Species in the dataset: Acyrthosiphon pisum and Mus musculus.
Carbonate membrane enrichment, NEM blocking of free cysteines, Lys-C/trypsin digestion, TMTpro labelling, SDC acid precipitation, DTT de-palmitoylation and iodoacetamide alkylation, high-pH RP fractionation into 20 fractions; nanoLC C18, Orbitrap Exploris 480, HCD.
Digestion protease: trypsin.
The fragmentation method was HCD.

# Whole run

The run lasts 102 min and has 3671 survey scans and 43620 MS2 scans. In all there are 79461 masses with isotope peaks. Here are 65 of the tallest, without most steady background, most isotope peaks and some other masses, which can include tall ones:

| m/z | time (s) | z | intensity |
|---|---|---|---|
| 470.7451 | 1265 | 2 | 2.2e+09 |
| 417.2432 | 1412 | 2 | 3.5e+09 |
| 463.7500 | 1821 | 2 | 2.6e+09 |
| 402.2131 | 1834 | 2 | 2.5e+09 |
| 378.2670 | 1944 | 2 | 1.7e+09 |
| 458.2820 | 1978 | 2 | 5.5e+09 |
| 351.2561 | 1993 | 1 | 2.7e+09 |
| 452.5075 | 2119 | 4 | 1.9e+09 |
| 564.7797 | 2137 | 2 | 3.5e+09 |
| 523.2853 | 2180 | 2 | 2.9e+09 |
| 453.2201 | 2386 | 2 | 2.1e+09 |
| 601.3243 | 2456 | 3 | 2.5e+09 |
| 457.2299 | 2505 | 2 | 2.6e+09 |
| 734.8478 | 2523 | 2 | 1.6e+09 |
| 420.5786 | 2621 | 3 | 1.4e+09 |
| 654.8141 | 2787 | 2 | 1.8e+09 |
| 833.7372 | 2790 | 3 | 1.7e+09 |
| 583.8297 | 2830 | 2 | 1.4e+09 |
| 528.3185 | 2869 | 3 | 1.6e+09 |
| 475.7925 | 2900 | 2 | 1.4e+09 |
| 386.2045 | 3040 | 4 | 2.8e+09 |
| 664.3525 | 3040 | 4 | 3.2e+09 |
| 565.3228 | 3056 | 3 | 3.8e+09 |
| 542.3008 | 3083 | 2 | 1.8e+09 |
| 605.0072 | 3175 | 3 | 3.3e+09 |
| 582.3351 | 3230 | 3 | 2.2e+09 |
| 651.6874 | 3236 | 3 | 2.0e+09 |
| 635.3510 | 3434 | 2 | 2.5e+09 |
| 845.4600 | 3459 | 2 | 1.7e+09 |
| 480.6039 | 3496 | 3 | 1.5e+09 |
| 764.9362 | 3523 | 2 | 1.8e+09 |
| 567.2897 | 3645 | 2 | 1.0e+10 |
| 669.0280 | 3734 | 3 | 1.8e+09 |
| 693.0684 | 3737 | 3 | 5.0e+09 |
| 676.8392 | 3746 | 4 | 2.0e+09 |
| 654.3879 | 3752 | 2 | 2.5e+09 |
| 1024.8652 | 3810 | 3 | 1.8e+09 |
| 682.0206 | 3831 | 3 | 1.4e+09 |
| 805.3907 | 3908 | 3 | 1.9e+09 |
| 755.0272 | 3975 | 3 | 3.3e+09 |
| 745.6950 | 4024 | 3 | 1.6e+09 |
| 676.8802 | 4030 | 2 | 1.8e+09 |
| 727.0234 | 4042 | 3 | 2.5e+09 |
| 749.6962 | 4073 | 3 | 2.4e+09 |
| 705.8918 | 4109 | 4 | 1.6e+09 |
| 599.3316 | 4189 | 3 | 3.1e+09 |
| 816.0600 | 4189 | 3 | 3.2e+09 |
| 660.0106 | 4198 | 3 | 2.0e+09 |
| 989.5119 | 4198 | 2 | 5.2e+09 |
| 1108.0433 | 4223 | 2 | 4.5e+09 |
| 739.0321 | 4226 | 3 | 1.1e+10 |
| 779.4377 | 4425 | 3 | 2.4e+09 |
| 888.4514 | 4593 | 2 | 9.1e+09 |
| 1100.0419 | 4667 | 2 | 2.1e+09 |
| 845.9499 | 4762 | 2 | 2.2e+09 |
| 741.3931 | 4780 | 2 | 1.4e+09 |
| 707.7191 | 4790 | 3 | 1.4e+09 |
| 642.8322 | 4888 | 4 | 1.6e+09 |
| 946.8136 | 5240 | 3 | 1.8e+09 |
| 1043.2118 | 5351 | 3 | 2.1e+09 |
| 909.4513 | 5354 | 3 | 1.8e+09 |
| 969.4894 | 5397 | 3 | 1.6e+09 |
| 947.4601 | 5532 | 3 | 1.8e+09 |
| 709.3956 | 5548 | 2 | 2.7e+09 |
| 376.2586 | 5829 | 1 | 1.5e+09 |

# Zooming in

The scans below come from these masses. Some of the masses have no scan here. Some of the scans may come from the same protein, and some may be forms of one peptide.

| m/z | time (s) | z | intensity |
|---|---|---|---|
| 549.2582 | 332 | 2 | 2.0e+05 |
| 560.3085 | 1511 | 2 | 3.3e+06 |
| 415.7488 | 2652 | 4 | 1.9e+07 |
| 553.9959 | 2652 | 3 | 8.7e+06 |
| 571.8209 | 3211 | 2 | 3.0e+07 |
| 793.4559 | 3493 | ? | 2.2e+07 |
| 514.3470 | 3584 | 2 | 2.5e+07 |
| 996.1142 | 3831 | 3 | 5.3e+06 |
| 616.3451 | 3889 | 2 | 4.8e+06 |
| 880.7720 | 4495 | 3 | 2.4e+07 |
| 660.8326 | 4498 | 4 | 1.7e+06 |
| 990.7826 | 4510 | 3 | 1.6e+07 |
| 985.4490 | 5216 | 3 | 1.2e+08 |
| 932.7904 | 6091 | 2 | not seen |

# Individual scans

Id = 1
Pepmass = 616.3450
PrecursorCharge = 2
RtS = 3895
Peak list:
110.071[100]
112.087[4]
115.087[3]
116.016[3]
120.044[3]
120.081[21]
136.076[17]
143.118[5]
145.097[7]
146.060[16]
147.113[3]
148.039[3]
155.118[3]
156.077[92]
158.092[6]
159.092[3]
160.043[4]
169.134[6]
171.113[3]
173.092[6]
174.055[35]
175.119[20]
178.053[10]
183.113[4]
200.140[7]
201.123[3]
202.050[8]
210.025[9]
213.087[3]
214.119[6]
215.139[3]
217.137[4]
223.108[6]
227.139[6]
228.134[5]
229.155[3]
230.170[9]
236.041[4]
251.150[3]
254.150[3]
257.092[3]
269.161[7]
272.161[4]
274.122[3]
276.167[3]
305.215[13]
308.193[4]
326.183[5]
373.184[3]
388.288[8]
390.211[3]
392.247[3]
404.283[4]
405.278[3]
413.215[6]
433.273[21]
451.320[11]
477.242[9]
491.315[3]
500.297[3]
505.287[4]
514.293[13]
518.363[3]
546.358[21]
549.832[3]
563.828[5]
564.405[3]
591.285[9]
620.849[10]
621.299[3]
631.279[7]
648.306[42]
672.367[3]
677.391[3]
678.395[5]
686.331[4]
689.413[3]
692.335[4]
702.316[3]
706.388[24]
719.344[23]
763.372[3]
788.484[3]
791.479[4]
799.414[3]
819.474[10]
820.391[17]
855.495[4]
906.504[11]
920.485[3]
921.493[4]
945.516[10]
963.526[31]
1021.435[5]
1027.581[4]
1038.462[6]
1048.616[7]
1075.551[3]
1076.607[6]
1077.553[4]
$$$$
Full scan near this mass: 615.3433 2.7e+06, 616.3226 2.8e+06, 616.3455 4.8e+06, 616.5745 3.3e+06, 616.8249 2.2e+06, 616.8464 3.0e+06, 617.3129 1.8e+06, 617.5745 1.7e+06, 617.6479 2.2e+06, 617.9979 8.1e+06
Peptide: (+304.21)-QIC(+57.02)LSGLH, probability 0.99
Protein: Carnitine O-palmitoyltransferase 1, liver isoform (Cpt1a, P97742)
Ions assigned: 110.071: imm(H) | 156.077: y1 | 963.526: b6 | 706.388: b3 | 546.358: b2 | 433.273: b1 | 305.215: whole tag | 906.504: b5 | 945.516: b6-H2O | 819.474: b4 | 1048.616: a7 | 269.161: y2 | 413.215: y4 | 1076.607: b7 | 678.395: a3 | 326.183: y3 | 791.479: a4 | 686.331: y6 | 518.363: a2 | 799.414: y7 | 405.278: a1 | 251.150: y2-H2O

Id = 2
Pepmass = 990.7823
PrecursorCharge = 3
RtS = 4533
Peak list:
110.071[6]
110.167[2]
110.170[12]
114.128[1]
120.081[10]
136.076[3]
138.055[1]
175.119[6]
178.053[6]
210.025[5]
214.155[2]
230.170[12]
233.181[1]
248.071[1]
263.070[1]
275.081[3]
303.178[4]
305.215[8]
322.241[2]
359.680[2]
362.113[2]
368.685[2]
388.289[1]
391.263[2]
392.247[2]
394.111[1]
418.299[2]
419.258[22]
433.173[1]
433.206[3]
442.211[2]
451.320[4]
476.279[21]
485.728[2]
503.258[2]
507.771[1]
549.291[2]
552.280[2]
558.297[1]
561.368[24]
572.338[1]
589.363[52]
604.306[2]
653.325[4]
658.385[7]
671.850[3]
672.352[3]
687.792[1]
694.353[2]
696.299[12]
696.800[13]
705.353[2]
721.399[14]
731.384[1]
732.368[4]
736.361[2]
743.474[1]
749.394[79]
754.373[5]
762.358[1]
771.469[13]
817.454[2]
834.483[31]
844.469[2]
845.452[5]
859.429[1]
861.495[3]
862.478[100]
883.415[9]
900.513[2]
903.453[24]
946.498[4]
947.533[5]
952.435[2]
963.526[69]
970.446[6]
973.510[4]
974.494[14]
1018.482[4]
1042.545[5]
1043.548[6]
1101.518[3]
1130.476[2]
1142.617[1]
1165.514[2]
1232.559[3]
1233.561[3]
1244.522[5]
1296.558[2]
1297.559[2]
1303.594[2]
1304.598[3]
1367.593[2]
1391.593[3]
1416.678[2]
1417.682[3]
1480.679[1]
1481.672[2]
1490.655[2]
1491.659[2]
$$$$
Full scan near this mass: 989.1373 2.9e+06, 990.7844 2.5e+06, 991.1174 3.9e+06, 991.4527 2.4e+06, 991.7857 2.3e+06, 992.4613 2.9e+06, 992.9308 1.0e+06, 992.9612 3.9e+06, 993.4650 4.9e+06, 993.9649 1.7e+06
Peptide: (+304.21)-SC(+57.02)TTESC(+57.02)NFVLAMM(+15.99)DPTTTAEQR, probability 0.85 or (+304.21)-SC(+57.02)TTESC(+57.02)NFVLAM(+15.99)MDPTTTAEQR, probability 0.05
Protein: Carnitine O-palmitoyltransferase 1, liver isoform (Cpt1a, P97742)
Ions assigned (best match): 903.453: y8 | 120.081: imm(F) | 883.415: b5 | 305.215: whole tag | 175.119: y1 | 970.446: b6 | 754.373: b4 | 1244.522: b8 | 1018.482: y9 | 303.178: y2 | 653.325: b3 | 1304.598: y12-CH4SO iso1 | 1417.682: y13-CH4SO iso1 | 1233.561: y11-CH4SO iso1 | 1232.559: y11-CH4SO | 1391.593: b9 | 1101.518: y10-CH4SO | 1303.594: y12-CH4SO | 705.353: y6 | 1416.678: y13-CH4SO | 392.247: b1 | 1165.514: y10 | 1481.672: y13 iso1 | 1367.593: y12 | 1130.476: b7 | 552.280: b2 | 736.361: b4-H2O | 1297.559: y11 iso1 | 952.435: b6-H2O | 604.306: y5 | 1491.659: b10 iso1 | 503.258: y4 | 1296.558: y11 | 1490.655: b10 | 1480.679: y13

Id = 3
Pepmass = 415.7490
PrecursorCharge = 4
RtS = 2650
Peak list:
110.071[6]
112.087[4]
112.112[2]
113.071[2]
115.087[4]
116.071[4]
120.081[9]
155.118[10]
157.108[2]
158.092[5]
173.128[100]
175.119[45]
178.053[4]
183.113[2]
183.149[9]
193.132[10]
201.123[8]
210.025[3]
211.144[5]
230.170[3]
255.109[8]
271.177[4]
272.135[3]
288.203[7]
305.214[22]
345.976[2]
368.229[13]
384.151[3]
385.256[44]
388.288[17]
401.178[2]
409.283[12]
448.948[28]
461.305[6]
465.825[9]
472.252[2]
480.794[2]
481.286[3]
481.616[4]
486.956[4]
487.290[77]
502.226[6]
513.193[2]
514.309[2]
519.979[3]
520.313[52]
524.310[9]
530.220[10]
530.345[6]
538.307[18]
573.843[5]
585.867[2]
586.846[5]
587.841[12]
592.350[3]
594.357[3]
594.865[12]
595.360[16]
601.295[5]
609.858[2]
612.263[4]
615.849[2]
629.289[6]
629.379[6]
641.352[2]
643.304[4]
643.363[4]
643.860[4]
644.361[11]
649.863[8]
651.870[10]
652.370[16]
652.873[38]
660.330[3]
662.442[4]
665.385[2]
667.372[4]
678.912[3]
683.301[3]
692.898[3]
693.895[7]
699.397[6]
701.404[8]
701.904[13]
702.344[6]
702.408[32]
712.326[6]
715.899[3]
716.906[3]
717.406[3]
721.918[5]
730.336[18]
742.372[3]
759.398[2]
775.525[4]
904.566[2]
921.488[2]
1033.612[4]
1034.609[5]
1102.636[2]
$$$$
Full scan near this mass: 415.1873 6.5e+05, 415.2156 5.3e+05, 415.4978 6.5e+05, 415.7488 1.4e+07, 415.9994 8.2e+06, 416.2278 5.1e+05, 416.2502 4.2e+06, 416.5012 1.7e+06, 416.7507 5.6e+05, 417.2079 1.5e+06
Peptide: TVDREELK(+304.21)PIR, probability 0.99
Protein: Carnitine O-palmitoyltransferase 1, liver isoform (Cpt1a, P97742)
Ions assigned: 173.128: a2 | 487.290: y9^3 | 520.313: y10^3 | 175.119: y1 | 385.256: y3 | 448.948: y8^3 | 305.214: whole tag | 730.336: b6 | 368.229: y3-NH3 | 594.865: y7^2 | 409.283: y4^2 | 530.220: int. DREE | 193.132: y3^2 | 183.149: int. PI-CO | 465.825: y5^2 | 201.123: b2 | 288.203: y2 | 530.345: y6^2 | 712.326: b6-H2O | 702.344: a6 | 211.144: int. PI | 158.092: y1-NH3 | 601.295: b5 | 721.918: y9-NH3^2 | 271.177: y2-NH3 | 112.087: imm(R-NH3) | 272.135: int. DR | 585.867: y7-H2O^2 | 401.178: int. DRE | 183.113: b2-H2O | 472.252: b4 | 157.108: y1-H2O

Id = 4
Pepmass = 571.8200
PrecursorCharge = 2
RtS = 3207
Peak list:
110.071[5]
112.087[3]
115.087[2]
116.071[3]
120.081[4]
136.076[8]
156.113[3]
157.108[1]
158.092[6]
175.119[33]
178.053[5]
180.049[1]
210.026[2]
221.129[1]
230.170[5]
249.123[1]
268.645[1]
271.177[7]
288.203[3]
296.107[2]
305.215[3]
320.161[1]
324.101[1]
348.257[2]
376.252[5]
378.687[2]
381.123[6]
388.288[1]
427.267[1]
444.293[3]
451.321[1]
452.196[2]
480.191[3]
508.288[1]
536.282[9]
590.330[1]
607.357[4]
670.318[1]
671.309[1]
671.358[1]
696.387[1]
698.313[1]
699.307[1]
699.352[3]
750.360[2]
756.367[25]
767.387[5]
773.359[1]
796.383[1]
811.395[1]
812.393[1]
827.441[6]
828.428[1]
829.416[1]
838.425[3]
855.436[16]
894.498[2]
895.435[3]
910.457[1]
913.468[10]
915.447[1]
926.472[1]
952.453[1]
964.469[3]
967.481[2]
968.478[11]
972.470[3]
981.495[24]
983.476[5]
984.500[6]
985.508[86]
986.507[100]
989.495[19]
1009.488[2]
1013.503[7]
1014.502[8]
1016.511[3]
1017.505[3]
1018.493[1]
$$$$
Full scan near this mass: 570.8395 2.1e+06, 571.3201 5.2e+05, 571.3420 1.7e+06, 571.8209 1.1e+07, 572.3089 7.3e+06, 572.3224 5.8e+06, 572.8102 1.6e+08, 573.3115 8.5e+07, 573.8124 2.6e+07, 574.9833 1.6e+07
Peptide: (+304.21)-AC(+57.02)YGVLR, probability 0.99
Protein: Small ribosomal subunit protein uS3 (Rps3, P62908)
Ions assigned: 175.119: y1 | 756.367: b4 | 855.436: b5 | 536.282: b2 | 136.076: imm(Y) | 271.177: y2-NH3 | 381.123: int. C(+57.02)YG | 158.092: y1-NH3 | 827.441: a5 | 767.387: y6 | 376.252: b1 | 607.357: y5 | 480.191: int. C(+57.02)YGV | 288.203: y2 | 305.215: whole tag | 699.352: b3 | 112.087: imm(R-NH3) | 444.293: y4 | 750.360: y6-NH3 | 348.257: a1 | 508.288: a2 | 320.161: int. YGV | 590.330: y5-NH3 | 157.108: y1-H2O | 427.267: y4-NH3

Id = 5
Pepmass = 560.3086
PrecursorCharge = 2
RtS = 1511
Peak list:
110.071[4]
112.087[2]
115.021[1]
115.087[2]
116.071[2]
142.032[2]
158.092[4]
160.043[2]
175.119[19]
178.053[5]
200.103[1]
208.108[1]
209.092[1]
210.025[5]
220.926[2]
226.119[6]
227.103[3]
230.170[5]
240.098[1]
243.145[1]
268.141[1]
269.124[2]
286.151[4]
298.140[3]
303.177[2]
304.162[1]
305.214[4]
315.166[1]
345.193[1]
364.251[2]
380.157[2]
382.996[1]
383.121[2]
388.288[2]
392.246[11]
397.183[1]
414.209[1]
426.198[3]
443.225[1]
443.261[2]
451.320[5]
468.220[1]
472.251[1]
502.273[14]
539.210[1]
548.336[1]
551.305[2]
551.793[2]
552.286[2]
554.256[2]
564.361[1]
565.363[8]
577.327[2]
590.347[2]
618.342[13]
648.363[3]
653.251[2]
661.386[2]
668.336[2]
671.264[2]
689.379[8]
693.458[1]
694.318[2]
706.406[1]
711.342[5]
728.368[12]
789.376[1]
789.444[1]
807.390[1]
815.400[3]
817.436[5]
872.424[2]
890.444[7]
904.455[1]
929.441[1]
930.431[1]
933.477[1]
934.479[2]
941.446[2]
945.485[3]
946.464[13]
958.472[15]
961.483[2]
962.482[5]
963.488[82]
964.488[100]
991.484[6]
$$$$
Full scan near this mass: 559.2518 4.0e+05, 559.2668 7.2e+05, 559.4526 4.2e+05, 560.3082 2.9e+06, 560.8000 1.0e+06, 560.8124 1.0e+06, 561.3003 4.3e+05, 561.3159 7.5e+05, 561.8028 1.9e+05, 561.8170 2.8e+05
Peptide: (+304.21)-SPEAQQR, probability 0.98
Protein: Rho guanine nucleotide exchange factor 7 (Arhgef7, Q9ES28)
Ions assigned: 175.119: y1 | 502.273: y4 | 618.342: b3 | 728.368: y6 | 392.246: b1 | 689.379: b4 | 711.342: y6-NH3 | 817.436: b5 | 158.092: y1-NH3 | 305.214: whole tag | 286.151: y2-NH3 | 426.198: int. PEAQ | 298.140: int. PEA | 364.251: a1 | 112.087: imm(R-NH3) | 303.177: y2 | 551.305: p-H2O^2 | 661.386: a4 | 590.347: a3 | 554.256: int. PEAQQ | 551.793: p-NH3^2 | 414.209: y3-NH3 | 789.444: a5

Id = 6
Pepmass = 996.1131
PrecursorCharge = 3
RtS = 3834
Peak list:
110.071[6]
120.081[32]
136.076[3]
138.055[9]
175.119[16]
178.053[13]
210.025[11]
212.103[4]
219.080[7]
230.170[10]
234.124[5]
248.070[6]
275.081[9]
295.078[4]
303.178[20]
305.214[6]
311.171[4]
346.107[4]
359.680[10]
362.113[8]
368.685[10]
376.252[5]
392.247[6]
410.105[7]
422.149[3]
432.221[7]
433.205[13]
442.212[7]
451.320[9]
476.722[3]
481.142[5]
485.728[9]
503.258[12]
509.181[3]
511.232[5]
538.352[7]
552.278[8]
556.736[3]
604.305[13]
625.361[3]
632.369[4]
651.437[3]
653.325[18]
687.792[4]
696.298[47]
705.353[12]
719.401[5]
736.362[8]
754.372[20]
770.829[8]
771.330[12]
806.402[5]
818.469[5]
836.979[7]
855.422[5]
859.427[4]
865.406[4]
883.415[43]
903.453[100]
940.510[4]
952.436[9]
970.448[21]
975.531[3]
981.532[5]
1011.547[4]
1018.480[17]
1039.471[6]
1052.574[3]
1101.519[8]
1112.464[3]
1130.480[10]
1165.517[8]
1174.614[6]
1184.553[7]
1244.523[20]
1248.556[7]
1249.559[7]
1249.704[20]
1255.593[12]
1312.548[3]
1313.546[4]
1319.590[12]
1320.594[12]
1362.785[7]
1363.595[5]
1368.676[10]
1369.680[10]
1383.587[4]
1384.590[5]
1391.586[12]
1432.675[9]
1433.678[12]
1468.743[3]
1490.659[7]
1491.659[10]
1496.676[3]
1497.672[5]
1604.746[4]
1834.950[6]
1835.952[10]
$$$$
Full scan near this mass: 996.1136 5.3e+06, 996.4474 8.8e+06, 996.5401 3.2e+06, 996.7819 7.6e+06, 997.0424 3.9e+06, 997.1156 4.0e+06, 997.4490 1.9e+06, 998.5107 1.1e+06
Against scan 2, the neutral mass is about 15.99 Da heavier. The peaks in common include that scan's y1, y2, y4, y5, y6, y8, y9 and y10. Moved by the same mass: that scan's y11 to 1312.548, y12 to 1383.587, y13 to 1496.676.
Peptide: (+304.21)-SC(+57.02)TTESC(+57.02)NFVLAM(+15.99)M(+15.99)DPTTTAEQR, probability 0.99
Protein: Carnitine O-palmitoyltransferase 1, liver isoform (Cpt1a, P97742)
Ions assigned: 903.453: y8 | 883.415: b5 | 120.081: imm(F) | 970.448: b6 | 303.178: y2 | 754.372: b4 | 1244.523: b8 | 653.325: b3 | 1018.480: y9 | 175.119: y1 | 604.305: y5 | 1433.678: y13-CH4SO iso1 | 503.258: y4 | 705.353: y6 | 1320.594: y12-CH4SO iso1 | 1391.586: b9 | 1319.590: y12-CH4SO | 1130.480: b7 | 1491.659: b10 iso1 | 1432.675: y13-CH4SO | 952.436: b6-H2O | 275.081: int. C(+57.02)N | 736.362: b4-H2O | 362.113: int. SC(+57.02)N | 552.278: b2 | 1165.517: y10 | 1101.519: y10-CH4SO | 1490.659: b10 | 432.221: y3 | 1249.559: y11-CH4SO iso1 | 1248.556: y11-CH4SO | 219.080: int. AM(+15.99) | 410.105: int. M(+15.99)M(+15.99)D | 392.247: b1 | 305.214: whole tag | 248.070: int. SC(+57.02) | 481.142: int. AM(+15.99)M(+15.99)D | 1363.595: a9 | 1384.590: y12 iso1 | 855.422: a5 | 1497.672: y13 iso1 | 806.402: y7 | 1383.587: y12 | 865.406: b5-H2O | 1313.546: y11 iso1 | 295.078: int. M(+15.99)M(+15.99) | 1496.676: y13 | 1312.548: y11 | 1112.464: b7-H2O | 509.181: int. SC(+57.02)NF | 422.149: int. C(+57.02)NF

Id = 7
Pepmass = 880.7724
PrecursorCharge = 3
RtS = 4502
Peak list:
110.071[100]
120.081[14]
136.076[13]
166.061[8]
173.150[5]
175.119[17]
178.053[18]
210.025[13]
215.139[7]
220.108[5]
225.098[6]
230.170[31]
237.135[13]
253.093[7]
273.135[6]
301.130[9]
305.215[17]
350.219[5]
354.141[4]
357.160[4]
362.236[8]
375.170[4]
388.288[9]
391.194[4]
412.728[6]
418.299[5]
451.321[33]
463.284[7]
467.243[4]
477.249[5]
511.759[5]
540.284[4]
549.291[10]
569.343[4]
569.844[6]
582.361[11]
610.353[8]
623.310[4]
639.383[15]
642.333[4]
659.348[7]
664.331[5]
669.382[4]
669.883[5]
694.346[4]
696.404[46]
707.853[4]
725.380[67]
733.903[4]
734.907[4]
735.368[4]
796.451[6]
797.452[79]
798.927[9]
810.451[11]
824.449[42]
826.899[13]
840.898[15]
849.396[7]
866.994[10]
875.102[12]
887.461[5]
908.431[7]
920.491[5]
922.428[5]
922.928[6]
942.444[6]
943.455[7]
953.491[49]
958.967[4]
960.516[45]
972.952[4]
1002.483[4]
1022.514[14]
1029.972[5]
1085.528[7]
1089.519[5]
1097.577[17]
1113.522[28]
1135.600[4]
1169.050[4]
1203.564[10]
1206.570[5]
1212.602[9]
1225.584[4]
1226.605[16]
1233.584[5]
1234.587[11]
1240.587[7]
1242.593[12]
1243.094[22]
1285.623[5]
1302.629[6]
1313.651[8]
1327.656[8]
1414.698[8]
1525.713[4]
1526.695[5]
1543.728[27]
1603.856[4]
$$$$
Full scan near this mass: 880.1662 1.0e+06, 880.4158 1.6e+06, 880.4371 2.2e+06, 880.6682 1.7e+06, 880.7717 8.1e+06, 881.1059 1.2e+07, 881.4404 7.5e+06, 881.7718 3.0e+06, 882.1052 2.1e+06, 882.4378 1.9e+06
Peptide: (+304.21)-GTFDVEC(+57.02)LTTDHYTGGMK(+304.21), probability 0.99
Protein: Ceruloplasmin (Cp, Q61147)
Ions assigned: 110.071: imm(H) | 797.452: y5 | 725.380: b4 | 953.491: b6 | 696.404: y4 | 960.516: y6 | 824.449: b5 | 451.321: y1 | 1113.522: b7 | 1543.728: b11 | 305.215: whole tag | 1097.577: y7 | 1226.605: b8 | 639.383: y3 | 840.898: b12^2 | 120.081: imm(F) | 136.076: imm(Y) | 875.102: p-NH3^3 | 582.361: y2 | 549.291: y7^2 | 1212.602: y8 | 301.130: int. HY | 610.353: b3 | 1327.656: b9 | 1313.651: y9 | 1414.698: y10 | 362.236: b1 | 215.139: int. LT | 463.284: b2 | 253.093: int. DH | 1085.528: a7 | 922.928: b13^2 iso1 | 225.098: int. DH-CO | 273.135: int. HY-CO | 796.451: a5 | 922.428: b13^2 | 1089.519: y16^2 | 1029.972: b16^2 | 707.853: y10^2 | 1525.713: b11-H2O | 354.141: int. TDH | 540.284: y7-H2O^2 | 357.160: int. C(+57.02)LT-H2O | 375.170: int. C(+57.02)LT | 972.952: b14^2

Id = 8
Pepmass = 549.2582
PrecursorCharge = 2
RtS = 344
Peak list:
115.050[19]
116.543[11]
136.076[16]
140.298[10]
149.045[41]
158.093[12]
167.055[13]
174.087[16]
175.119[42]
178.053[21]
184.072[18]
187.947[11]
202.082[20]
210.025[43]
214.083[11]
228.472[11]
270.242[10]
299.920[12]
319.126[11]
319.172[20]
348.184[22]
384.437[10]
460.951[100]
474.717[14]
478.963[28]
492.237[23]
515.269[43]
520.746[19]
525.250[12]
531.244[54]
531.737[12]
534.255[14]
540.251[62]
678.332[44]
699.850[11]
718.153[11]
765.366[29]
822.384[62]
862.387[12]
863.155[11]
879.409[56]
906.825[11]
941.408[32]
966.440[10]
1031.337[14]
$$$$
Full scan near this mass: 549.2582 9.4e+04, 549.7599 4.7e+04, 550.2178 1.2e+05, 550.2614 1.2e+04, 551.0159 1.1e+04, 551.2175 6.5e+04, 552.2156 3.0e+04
Peptide: unassigned

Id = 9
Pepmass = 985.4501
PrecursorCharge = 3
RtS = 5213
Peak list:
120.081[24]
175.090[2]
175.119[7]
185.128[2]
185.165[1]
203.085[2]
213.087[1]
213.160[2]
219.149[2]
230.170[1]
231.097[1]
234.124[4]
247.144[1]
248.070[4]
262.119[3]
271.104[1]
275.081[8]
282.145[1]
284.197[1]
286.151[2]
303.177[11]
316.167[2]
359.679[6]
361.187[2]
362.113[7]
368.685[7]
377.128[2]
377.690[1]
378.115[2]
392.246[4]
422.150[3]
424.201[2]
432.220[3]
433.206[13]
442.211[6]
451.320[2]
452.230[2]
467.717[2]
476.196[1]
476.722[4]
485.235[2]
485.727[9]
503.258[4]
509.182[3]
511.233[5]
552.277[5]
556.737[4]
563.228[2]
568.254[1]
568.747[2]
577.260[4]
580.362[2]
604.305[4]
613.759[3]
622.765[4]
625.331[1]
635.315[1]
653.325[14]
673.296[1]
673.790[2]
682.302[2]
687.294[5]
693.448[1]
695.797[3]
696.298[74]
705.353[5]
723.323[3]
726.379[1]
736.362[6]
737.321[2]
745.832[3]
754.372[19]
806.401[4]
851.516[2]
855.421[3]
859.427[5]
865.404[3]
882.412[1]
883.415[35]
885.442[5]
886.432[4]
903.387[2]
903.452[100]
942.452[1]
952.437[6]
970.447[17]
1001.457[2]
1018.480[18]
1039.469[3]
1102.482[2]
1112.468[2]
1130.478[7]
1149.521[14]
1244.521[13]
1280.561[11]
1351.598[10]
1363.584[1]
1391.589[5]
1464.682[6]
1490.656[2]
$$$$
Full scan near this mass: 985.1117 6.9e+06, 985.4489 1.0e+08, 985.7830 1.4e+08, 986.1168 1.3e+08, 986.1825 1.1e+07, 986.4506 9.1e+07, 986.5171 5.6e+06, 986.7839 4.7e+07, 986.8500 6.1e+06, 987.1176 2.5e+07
Compared with scan 2, the neutral mass is about 16.00 Da lighter. The peaks in common include that scan's b10, y1, y2, y4, y5, y6, y8 and y9. Moved by the same mass: scan 2's y10 to 1149.521, y11 to 1280.561, y12 to 1351.598, y13 to 1464.682.
Peptide: (+304.21)-SC(+57.02)TTESC(+57.02)NFVLAMMDPTTTAEQR, probability 0.99
Protein: Carnitine O-palmitoyltransferase 1, liver isoform (Cpt1a, P97742)
Ions assigned: 903.452: y8 | 883.415: b5 | 120.081: imm(F) | 754.372: b4 | 1018.480: y9 | 970.447: b6 | 1149.521: y10 | 653.325: b3 | 1244.521: b8 | 1280.561: y11 | 303.177: y2 | 1351.598: y12 | 275.081: int. C(+57.02)N | 175.119: y1 | 1130.478: b7 | 362.113: int. SC(+57.02)N | 952.437: b6-H2O | 1464.682: y13 | 736.362: b4-H2O | 552.277: b2 | 1391.589: b9 | 705.353: y6 | 885.442: y8-H2O | 604.305: y5 | 234.124: int. NF-CO | 886.432: y8-NH3 | 503.258: y4 | 248.070: int. SC(+57.02) | 806.401: y7 | 392.246: b1 | 865.404: b5-H2O | 855.421: a5 | 432.220: y3 | 262.119: int. NF | 509.182: int. SC(+57.02)NF | 422.150: int. C(+57.02)NF | 1112.468: b7-H2O | 378.115: int. MMD | 175.090: int. AM-CO | 213.160: int. VL | 219.149: int. FV-CO | 286.151: y2-NH3 | 185.128: int. LA | 1102.482: a7 | 316.167: int. LAM | 1490.656: b10 | 203.085: int. AM | 361.187: int. NFV | 452.230: y8^2 | 1001.457: y9-NH3 | 635.315: b3-H2O | 185.165: int. VL-CO | 247.144: int. FV | 726.379: a4 | 213.087: int. DP | 284.197: int. VLA | 942.452: a6 | 231.097: int. TE | 625.331: a3

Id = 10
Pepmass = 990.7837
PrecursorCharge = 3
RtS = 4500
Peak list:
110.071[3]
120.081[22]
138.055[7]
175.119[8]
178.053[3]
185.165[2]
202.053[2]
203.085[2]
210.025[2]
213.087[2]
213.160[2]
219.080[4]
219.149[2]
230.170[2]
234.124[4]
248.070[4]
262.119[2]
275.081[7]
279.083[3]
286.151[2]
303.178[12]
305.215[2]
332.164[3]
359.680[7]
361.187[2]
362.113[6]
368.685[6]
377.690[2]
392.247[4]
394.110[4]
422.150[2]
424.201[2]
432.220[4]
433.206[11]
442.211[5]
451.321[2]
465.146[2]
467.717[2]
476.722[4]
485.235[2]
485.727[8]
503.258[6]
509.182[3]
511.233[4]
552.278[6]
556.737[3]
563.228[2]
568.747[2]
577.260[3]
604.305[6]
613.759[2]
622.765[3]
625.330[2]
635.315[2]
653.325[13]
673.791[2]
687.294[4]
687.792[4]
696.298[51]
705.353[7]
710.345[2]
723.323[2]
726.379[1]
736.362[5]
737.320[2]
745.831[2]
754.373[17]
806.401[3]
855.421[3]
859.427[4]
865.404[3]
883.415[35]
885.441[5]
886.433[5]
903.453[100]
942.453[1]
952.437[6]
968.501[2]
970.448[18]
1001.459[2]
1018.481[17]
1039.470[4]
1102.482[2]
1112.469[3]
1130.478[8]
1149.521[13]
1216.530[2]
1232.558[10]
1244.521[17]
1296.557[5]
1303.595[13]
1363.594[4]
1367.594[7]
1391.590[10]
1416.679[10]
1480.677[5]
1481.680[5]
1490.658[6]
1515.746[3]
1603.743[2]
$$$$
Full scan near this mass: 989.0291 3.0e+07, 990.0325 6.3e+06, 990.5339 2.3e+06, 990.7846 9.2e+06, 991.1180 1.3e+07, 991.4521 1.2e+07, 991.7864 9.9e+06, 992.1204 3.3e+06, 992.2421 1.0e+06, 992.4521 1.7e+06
Same precursor as scan 2. A modification may sit on another residue here, which would move the fragments between the two sites. Shared peaks include scan 2's y4, y5, y6, y8, y9, y11, y12 and y13.
Peptide: (+304.21)-SC(+57.02)TTESC(+57.02)NFVLAM(+15.99)MDPTTTAEQR, probability 0.98
Protein: Carnitine O-palmitoyltransferase 1, liver isoform (Cpt1a, P97742)
Ions assigned: 903.453: y8 | 883.415: b5 | 120.081: imm(F) | 970.448: b6 | 1244.521: b8 | 1018.481: y9 | 754.373: b4 | 1149.521: y10 | 653.325: b3 | 1303.595: y12-CH4SO | 303.178: y2 | 1416.679: y13-CH4SO | 1232.558: y11-CH4SO | 1391.590: b9 | 175.119: y1 | 1130.478: b7 | 275.081: int. C(+57.02)N | 705.353: y6 | 1367.594: y12 | 1490.658: b10 | 604.305: y5 | 952.437: b6-H2O | 362.113: int. SC(+57.02)N | 503.258: y4 | 552.278: b2 | 736.362: b4-H2O | 1296.557: y11 | 1481.680: y13 iso1 | 885.441: y8-H2O | 1480.677: y13 | 886.433: y8-NH3 | 219.080: int. AM(+15.99) | 394.110: int. M(+15.99)MD | 392.247: b1 | 248.070: int. SC(+57.02) | 1363.594: a9 | 432.220: y3 | 234.124: int. NF-CO | 806.401: y7 | 865.404: b5-H2O | 332.164: int. LAM(+15.99) | 279.083: int. M(+15.99)M | 1112.469: b7-H2O | 855.421: a5 | 509.182: int. SC(+57.02)NF | 1515.746: y14-CH4SO | 1102.482: a7 | 422.150: int. C(+57.02)NF | 262.119: int. NF | 1216.530: a8 | 286.151: y2-NH3 | 465.146: int. AM(+15.99)MD | 305.215: whole tag | 1603.743: b11 | 361.187: int. NFV | 1001.459: y9-NH3 | 213.087: int. DP | 635.315: b3-H2O | 213.160: int. VL | 625.330: a3 | 185.165: int. VL-CO | 942.453: a6 | 726.379: a4

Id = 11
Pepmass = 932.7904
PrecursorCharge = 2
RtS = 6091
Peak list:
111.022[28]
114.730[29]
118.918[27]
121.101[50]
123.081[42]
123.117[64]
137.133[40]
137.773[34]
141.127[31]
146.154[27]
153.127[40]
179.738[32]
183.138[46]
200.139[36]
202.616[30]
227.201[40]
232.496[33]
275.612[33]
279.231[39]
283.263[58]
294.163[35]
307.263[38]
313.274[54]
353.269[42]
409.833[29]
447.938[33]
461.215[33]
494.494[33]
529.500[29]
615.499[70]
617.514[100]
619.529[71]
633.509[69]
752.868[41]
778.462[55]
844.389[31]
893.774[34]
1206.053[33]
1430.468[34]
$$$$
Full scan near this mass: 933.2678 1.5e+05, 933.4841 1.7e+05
Peptide: unknown

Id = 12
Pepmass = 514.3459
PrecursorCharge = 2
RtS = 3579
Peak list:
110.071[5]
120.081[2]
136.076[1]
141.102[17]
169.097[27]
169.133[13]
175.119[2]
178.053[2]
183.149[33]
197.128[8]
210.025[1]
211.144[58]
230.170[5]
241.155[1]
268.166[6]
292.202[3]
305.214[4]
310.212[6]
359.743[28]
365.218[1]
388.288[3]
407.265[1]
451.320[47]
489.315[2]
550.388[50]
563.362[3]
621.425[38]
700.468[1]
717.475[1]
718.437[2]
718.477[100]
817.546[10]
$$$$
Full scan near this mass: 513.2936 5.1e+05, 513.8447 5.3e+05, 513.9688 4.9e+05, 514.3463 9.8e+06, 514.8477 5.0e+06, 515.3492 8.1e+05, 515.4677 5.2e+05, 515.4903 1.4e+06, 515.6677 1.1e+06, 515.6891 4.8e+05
Peptide: LPVPAVK(+304.21), probability 0.98
Protein: Carnitine O-palmitoyltransferase 1, liver isoform (Cpt1a, P97742)
Ions assigned: 718.477: y4 | 211.144: b2 | 550.388: y2 | 451.320: y1 | 621.425: y3 | 183.149: a2 | 359.743: y4^2 | 169.097: int. PA | 141.102: int. PA-CO | 169.133: int. PV-CO | 817.546: y5 | 197.128: int. PV | 310.212: b3 | 268.166: int. VPA | 305.214: whole tag | 292.202: b3-H2O | 700.468: y4-H2O | 407.265: b4 | 365.218: int. PVPA

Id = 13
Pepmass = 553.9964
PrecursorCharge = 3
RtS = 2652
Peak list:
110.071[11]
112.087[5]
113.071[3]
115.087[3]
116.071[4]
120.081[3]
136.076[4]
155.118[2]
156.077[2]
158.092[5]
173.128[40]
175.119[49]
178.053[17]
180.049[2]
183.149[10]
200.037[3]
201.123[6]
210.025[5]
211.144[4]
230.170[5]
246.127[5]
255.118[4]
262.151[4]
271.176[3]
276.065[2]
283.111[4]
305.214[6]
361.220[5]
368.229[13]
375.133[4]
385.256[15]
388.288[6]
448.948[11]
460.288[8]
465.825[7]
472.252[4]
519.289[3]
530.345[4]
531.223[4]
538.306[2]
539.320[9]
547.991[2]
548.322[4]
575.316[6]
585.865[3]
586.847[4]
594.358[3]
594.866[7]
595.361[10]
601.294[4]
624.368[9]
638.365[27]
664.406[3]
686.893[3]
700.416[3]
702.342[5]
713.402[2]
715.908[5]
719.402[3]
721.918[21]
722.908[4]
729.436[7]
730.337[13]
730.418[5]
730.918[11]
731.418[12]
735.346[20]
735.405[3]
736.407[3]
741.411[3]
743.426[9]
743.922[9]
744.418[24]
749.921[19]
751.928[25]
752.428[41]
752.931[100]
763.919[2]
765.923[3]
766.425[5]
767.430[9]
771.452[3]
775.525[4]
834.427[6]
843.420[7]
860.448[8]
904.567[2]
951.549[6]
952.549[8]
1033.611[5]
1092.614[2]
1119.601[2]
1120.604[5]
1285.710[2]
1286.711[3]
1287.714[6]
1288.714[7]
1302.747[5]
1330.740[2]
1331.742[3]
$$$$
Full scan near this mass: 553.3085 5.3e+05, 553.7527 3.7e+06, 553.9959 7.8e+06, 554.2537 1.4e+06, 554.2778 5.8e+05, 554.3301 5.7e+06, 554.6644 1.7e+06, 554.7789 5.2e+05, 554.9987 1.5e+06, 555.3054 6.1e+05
The same neutral mass as scan 3, at another charge and at about the same time. Shared peaks include that scan's b5, b6, y1, y3, y5^2, y6^2, y7^2 and y8^3.
Peptide: TVDREELK(+304.21)PIR, probability 0.99
Protein: Carnitine O-palmitoyltransferase 1, liver isoform (Cpt1a, P97742)
Ions assigned: 175.119: y1 | 173.128: a2 | 638.365: b8^2 | 721.918: y9-NH3^2 | 385.256: y3 | 730.337: b6 | 368.229: y3-NH3 | 448.948: y8^3 | 743.922: b10^2 iso1 | 743.426: b10^2 | 594.866: y7^2 | 843.420: b7 | 465.825: y5^2 | 201.123: b2 | 305.214: whole tag | 158.092: y1-NH3 | 112.087: imm(R-NH3) | 702.342: a6 | 548.322: p-NH3^3 | 472.252: b4 | 601.294: b5 | 530.345: y6^2 | 664.406: y8-NH3^2 | 686.893: b9^2 | 271.176: y2-NH3 | 771.452: y10-NH3^2 | 585.865: y7-H2O^2 | 547.991: p-H2O^3

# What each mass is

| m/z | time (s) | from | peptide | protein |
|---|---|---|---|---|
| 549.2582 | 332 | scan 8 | unknown | - |
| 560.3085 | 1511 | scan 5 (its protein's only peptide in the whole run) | (+304.21)-SPEAQQR | Arhgef7 (rests on one peptide) |
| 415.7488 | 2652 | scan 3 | TVDREELK(+304.21)PIR | Cpt1a |
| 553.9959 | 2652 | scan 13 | TVDREELK(+304.21)PIR | Cpt1a |
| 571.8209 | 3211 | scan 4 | (+304.21)-AC(+57.02)YGVLR | Rps3 |
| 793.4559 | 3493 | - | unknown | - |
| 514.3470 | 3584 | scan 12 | LPVPAVK(+304.21) | Cpt1a |
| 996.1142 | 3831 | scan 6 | (+304.21)-SC(+57.02)TTESC(+57.02)NFVLAM(+15.99)M(+15.99)DPTTTAEQR | Cpt1a |
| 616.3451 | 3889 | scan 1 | (+304.21)-QIC(+57.02)LSGLH | Cpt1a |
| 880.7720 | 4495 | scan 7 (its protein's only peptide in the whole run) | (+304.21)-GTFDVEC(+57.02)LTTDHYTGGMK(+304.21) | Cp (rests on one peptide) |
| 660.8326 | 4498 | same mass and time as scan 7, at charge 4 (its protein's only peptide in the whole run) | (+304.21)-GTFDVEC(+57.02)LTTDHYTGGMK(+304.21) | Cp (rests on one peptide) |
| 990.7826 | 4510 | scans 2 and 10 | (+304.21)-SC(+57.02)TTESC(+57.02)NFVLAM(+15.99)MDPTTTAEQR | Cpt1a |
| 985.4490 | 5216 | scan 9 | (+304.21)-SC(+57.02)TTESC(+57.02)NFVLAMMDPTTTAEQR | Cpt1a |
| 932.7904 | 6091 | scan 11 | unknown | - |

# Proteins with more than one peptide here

- Scans 1, 2, 3, 6, 9, 10, 12 and 13: 4 peptides of Carnitine O-palmitoyltransferase 1, liver isoform (Cpt1a, P97742). These scans cover residues 30-37, 174-180, 285-295 and 607-629 of its 773 residues.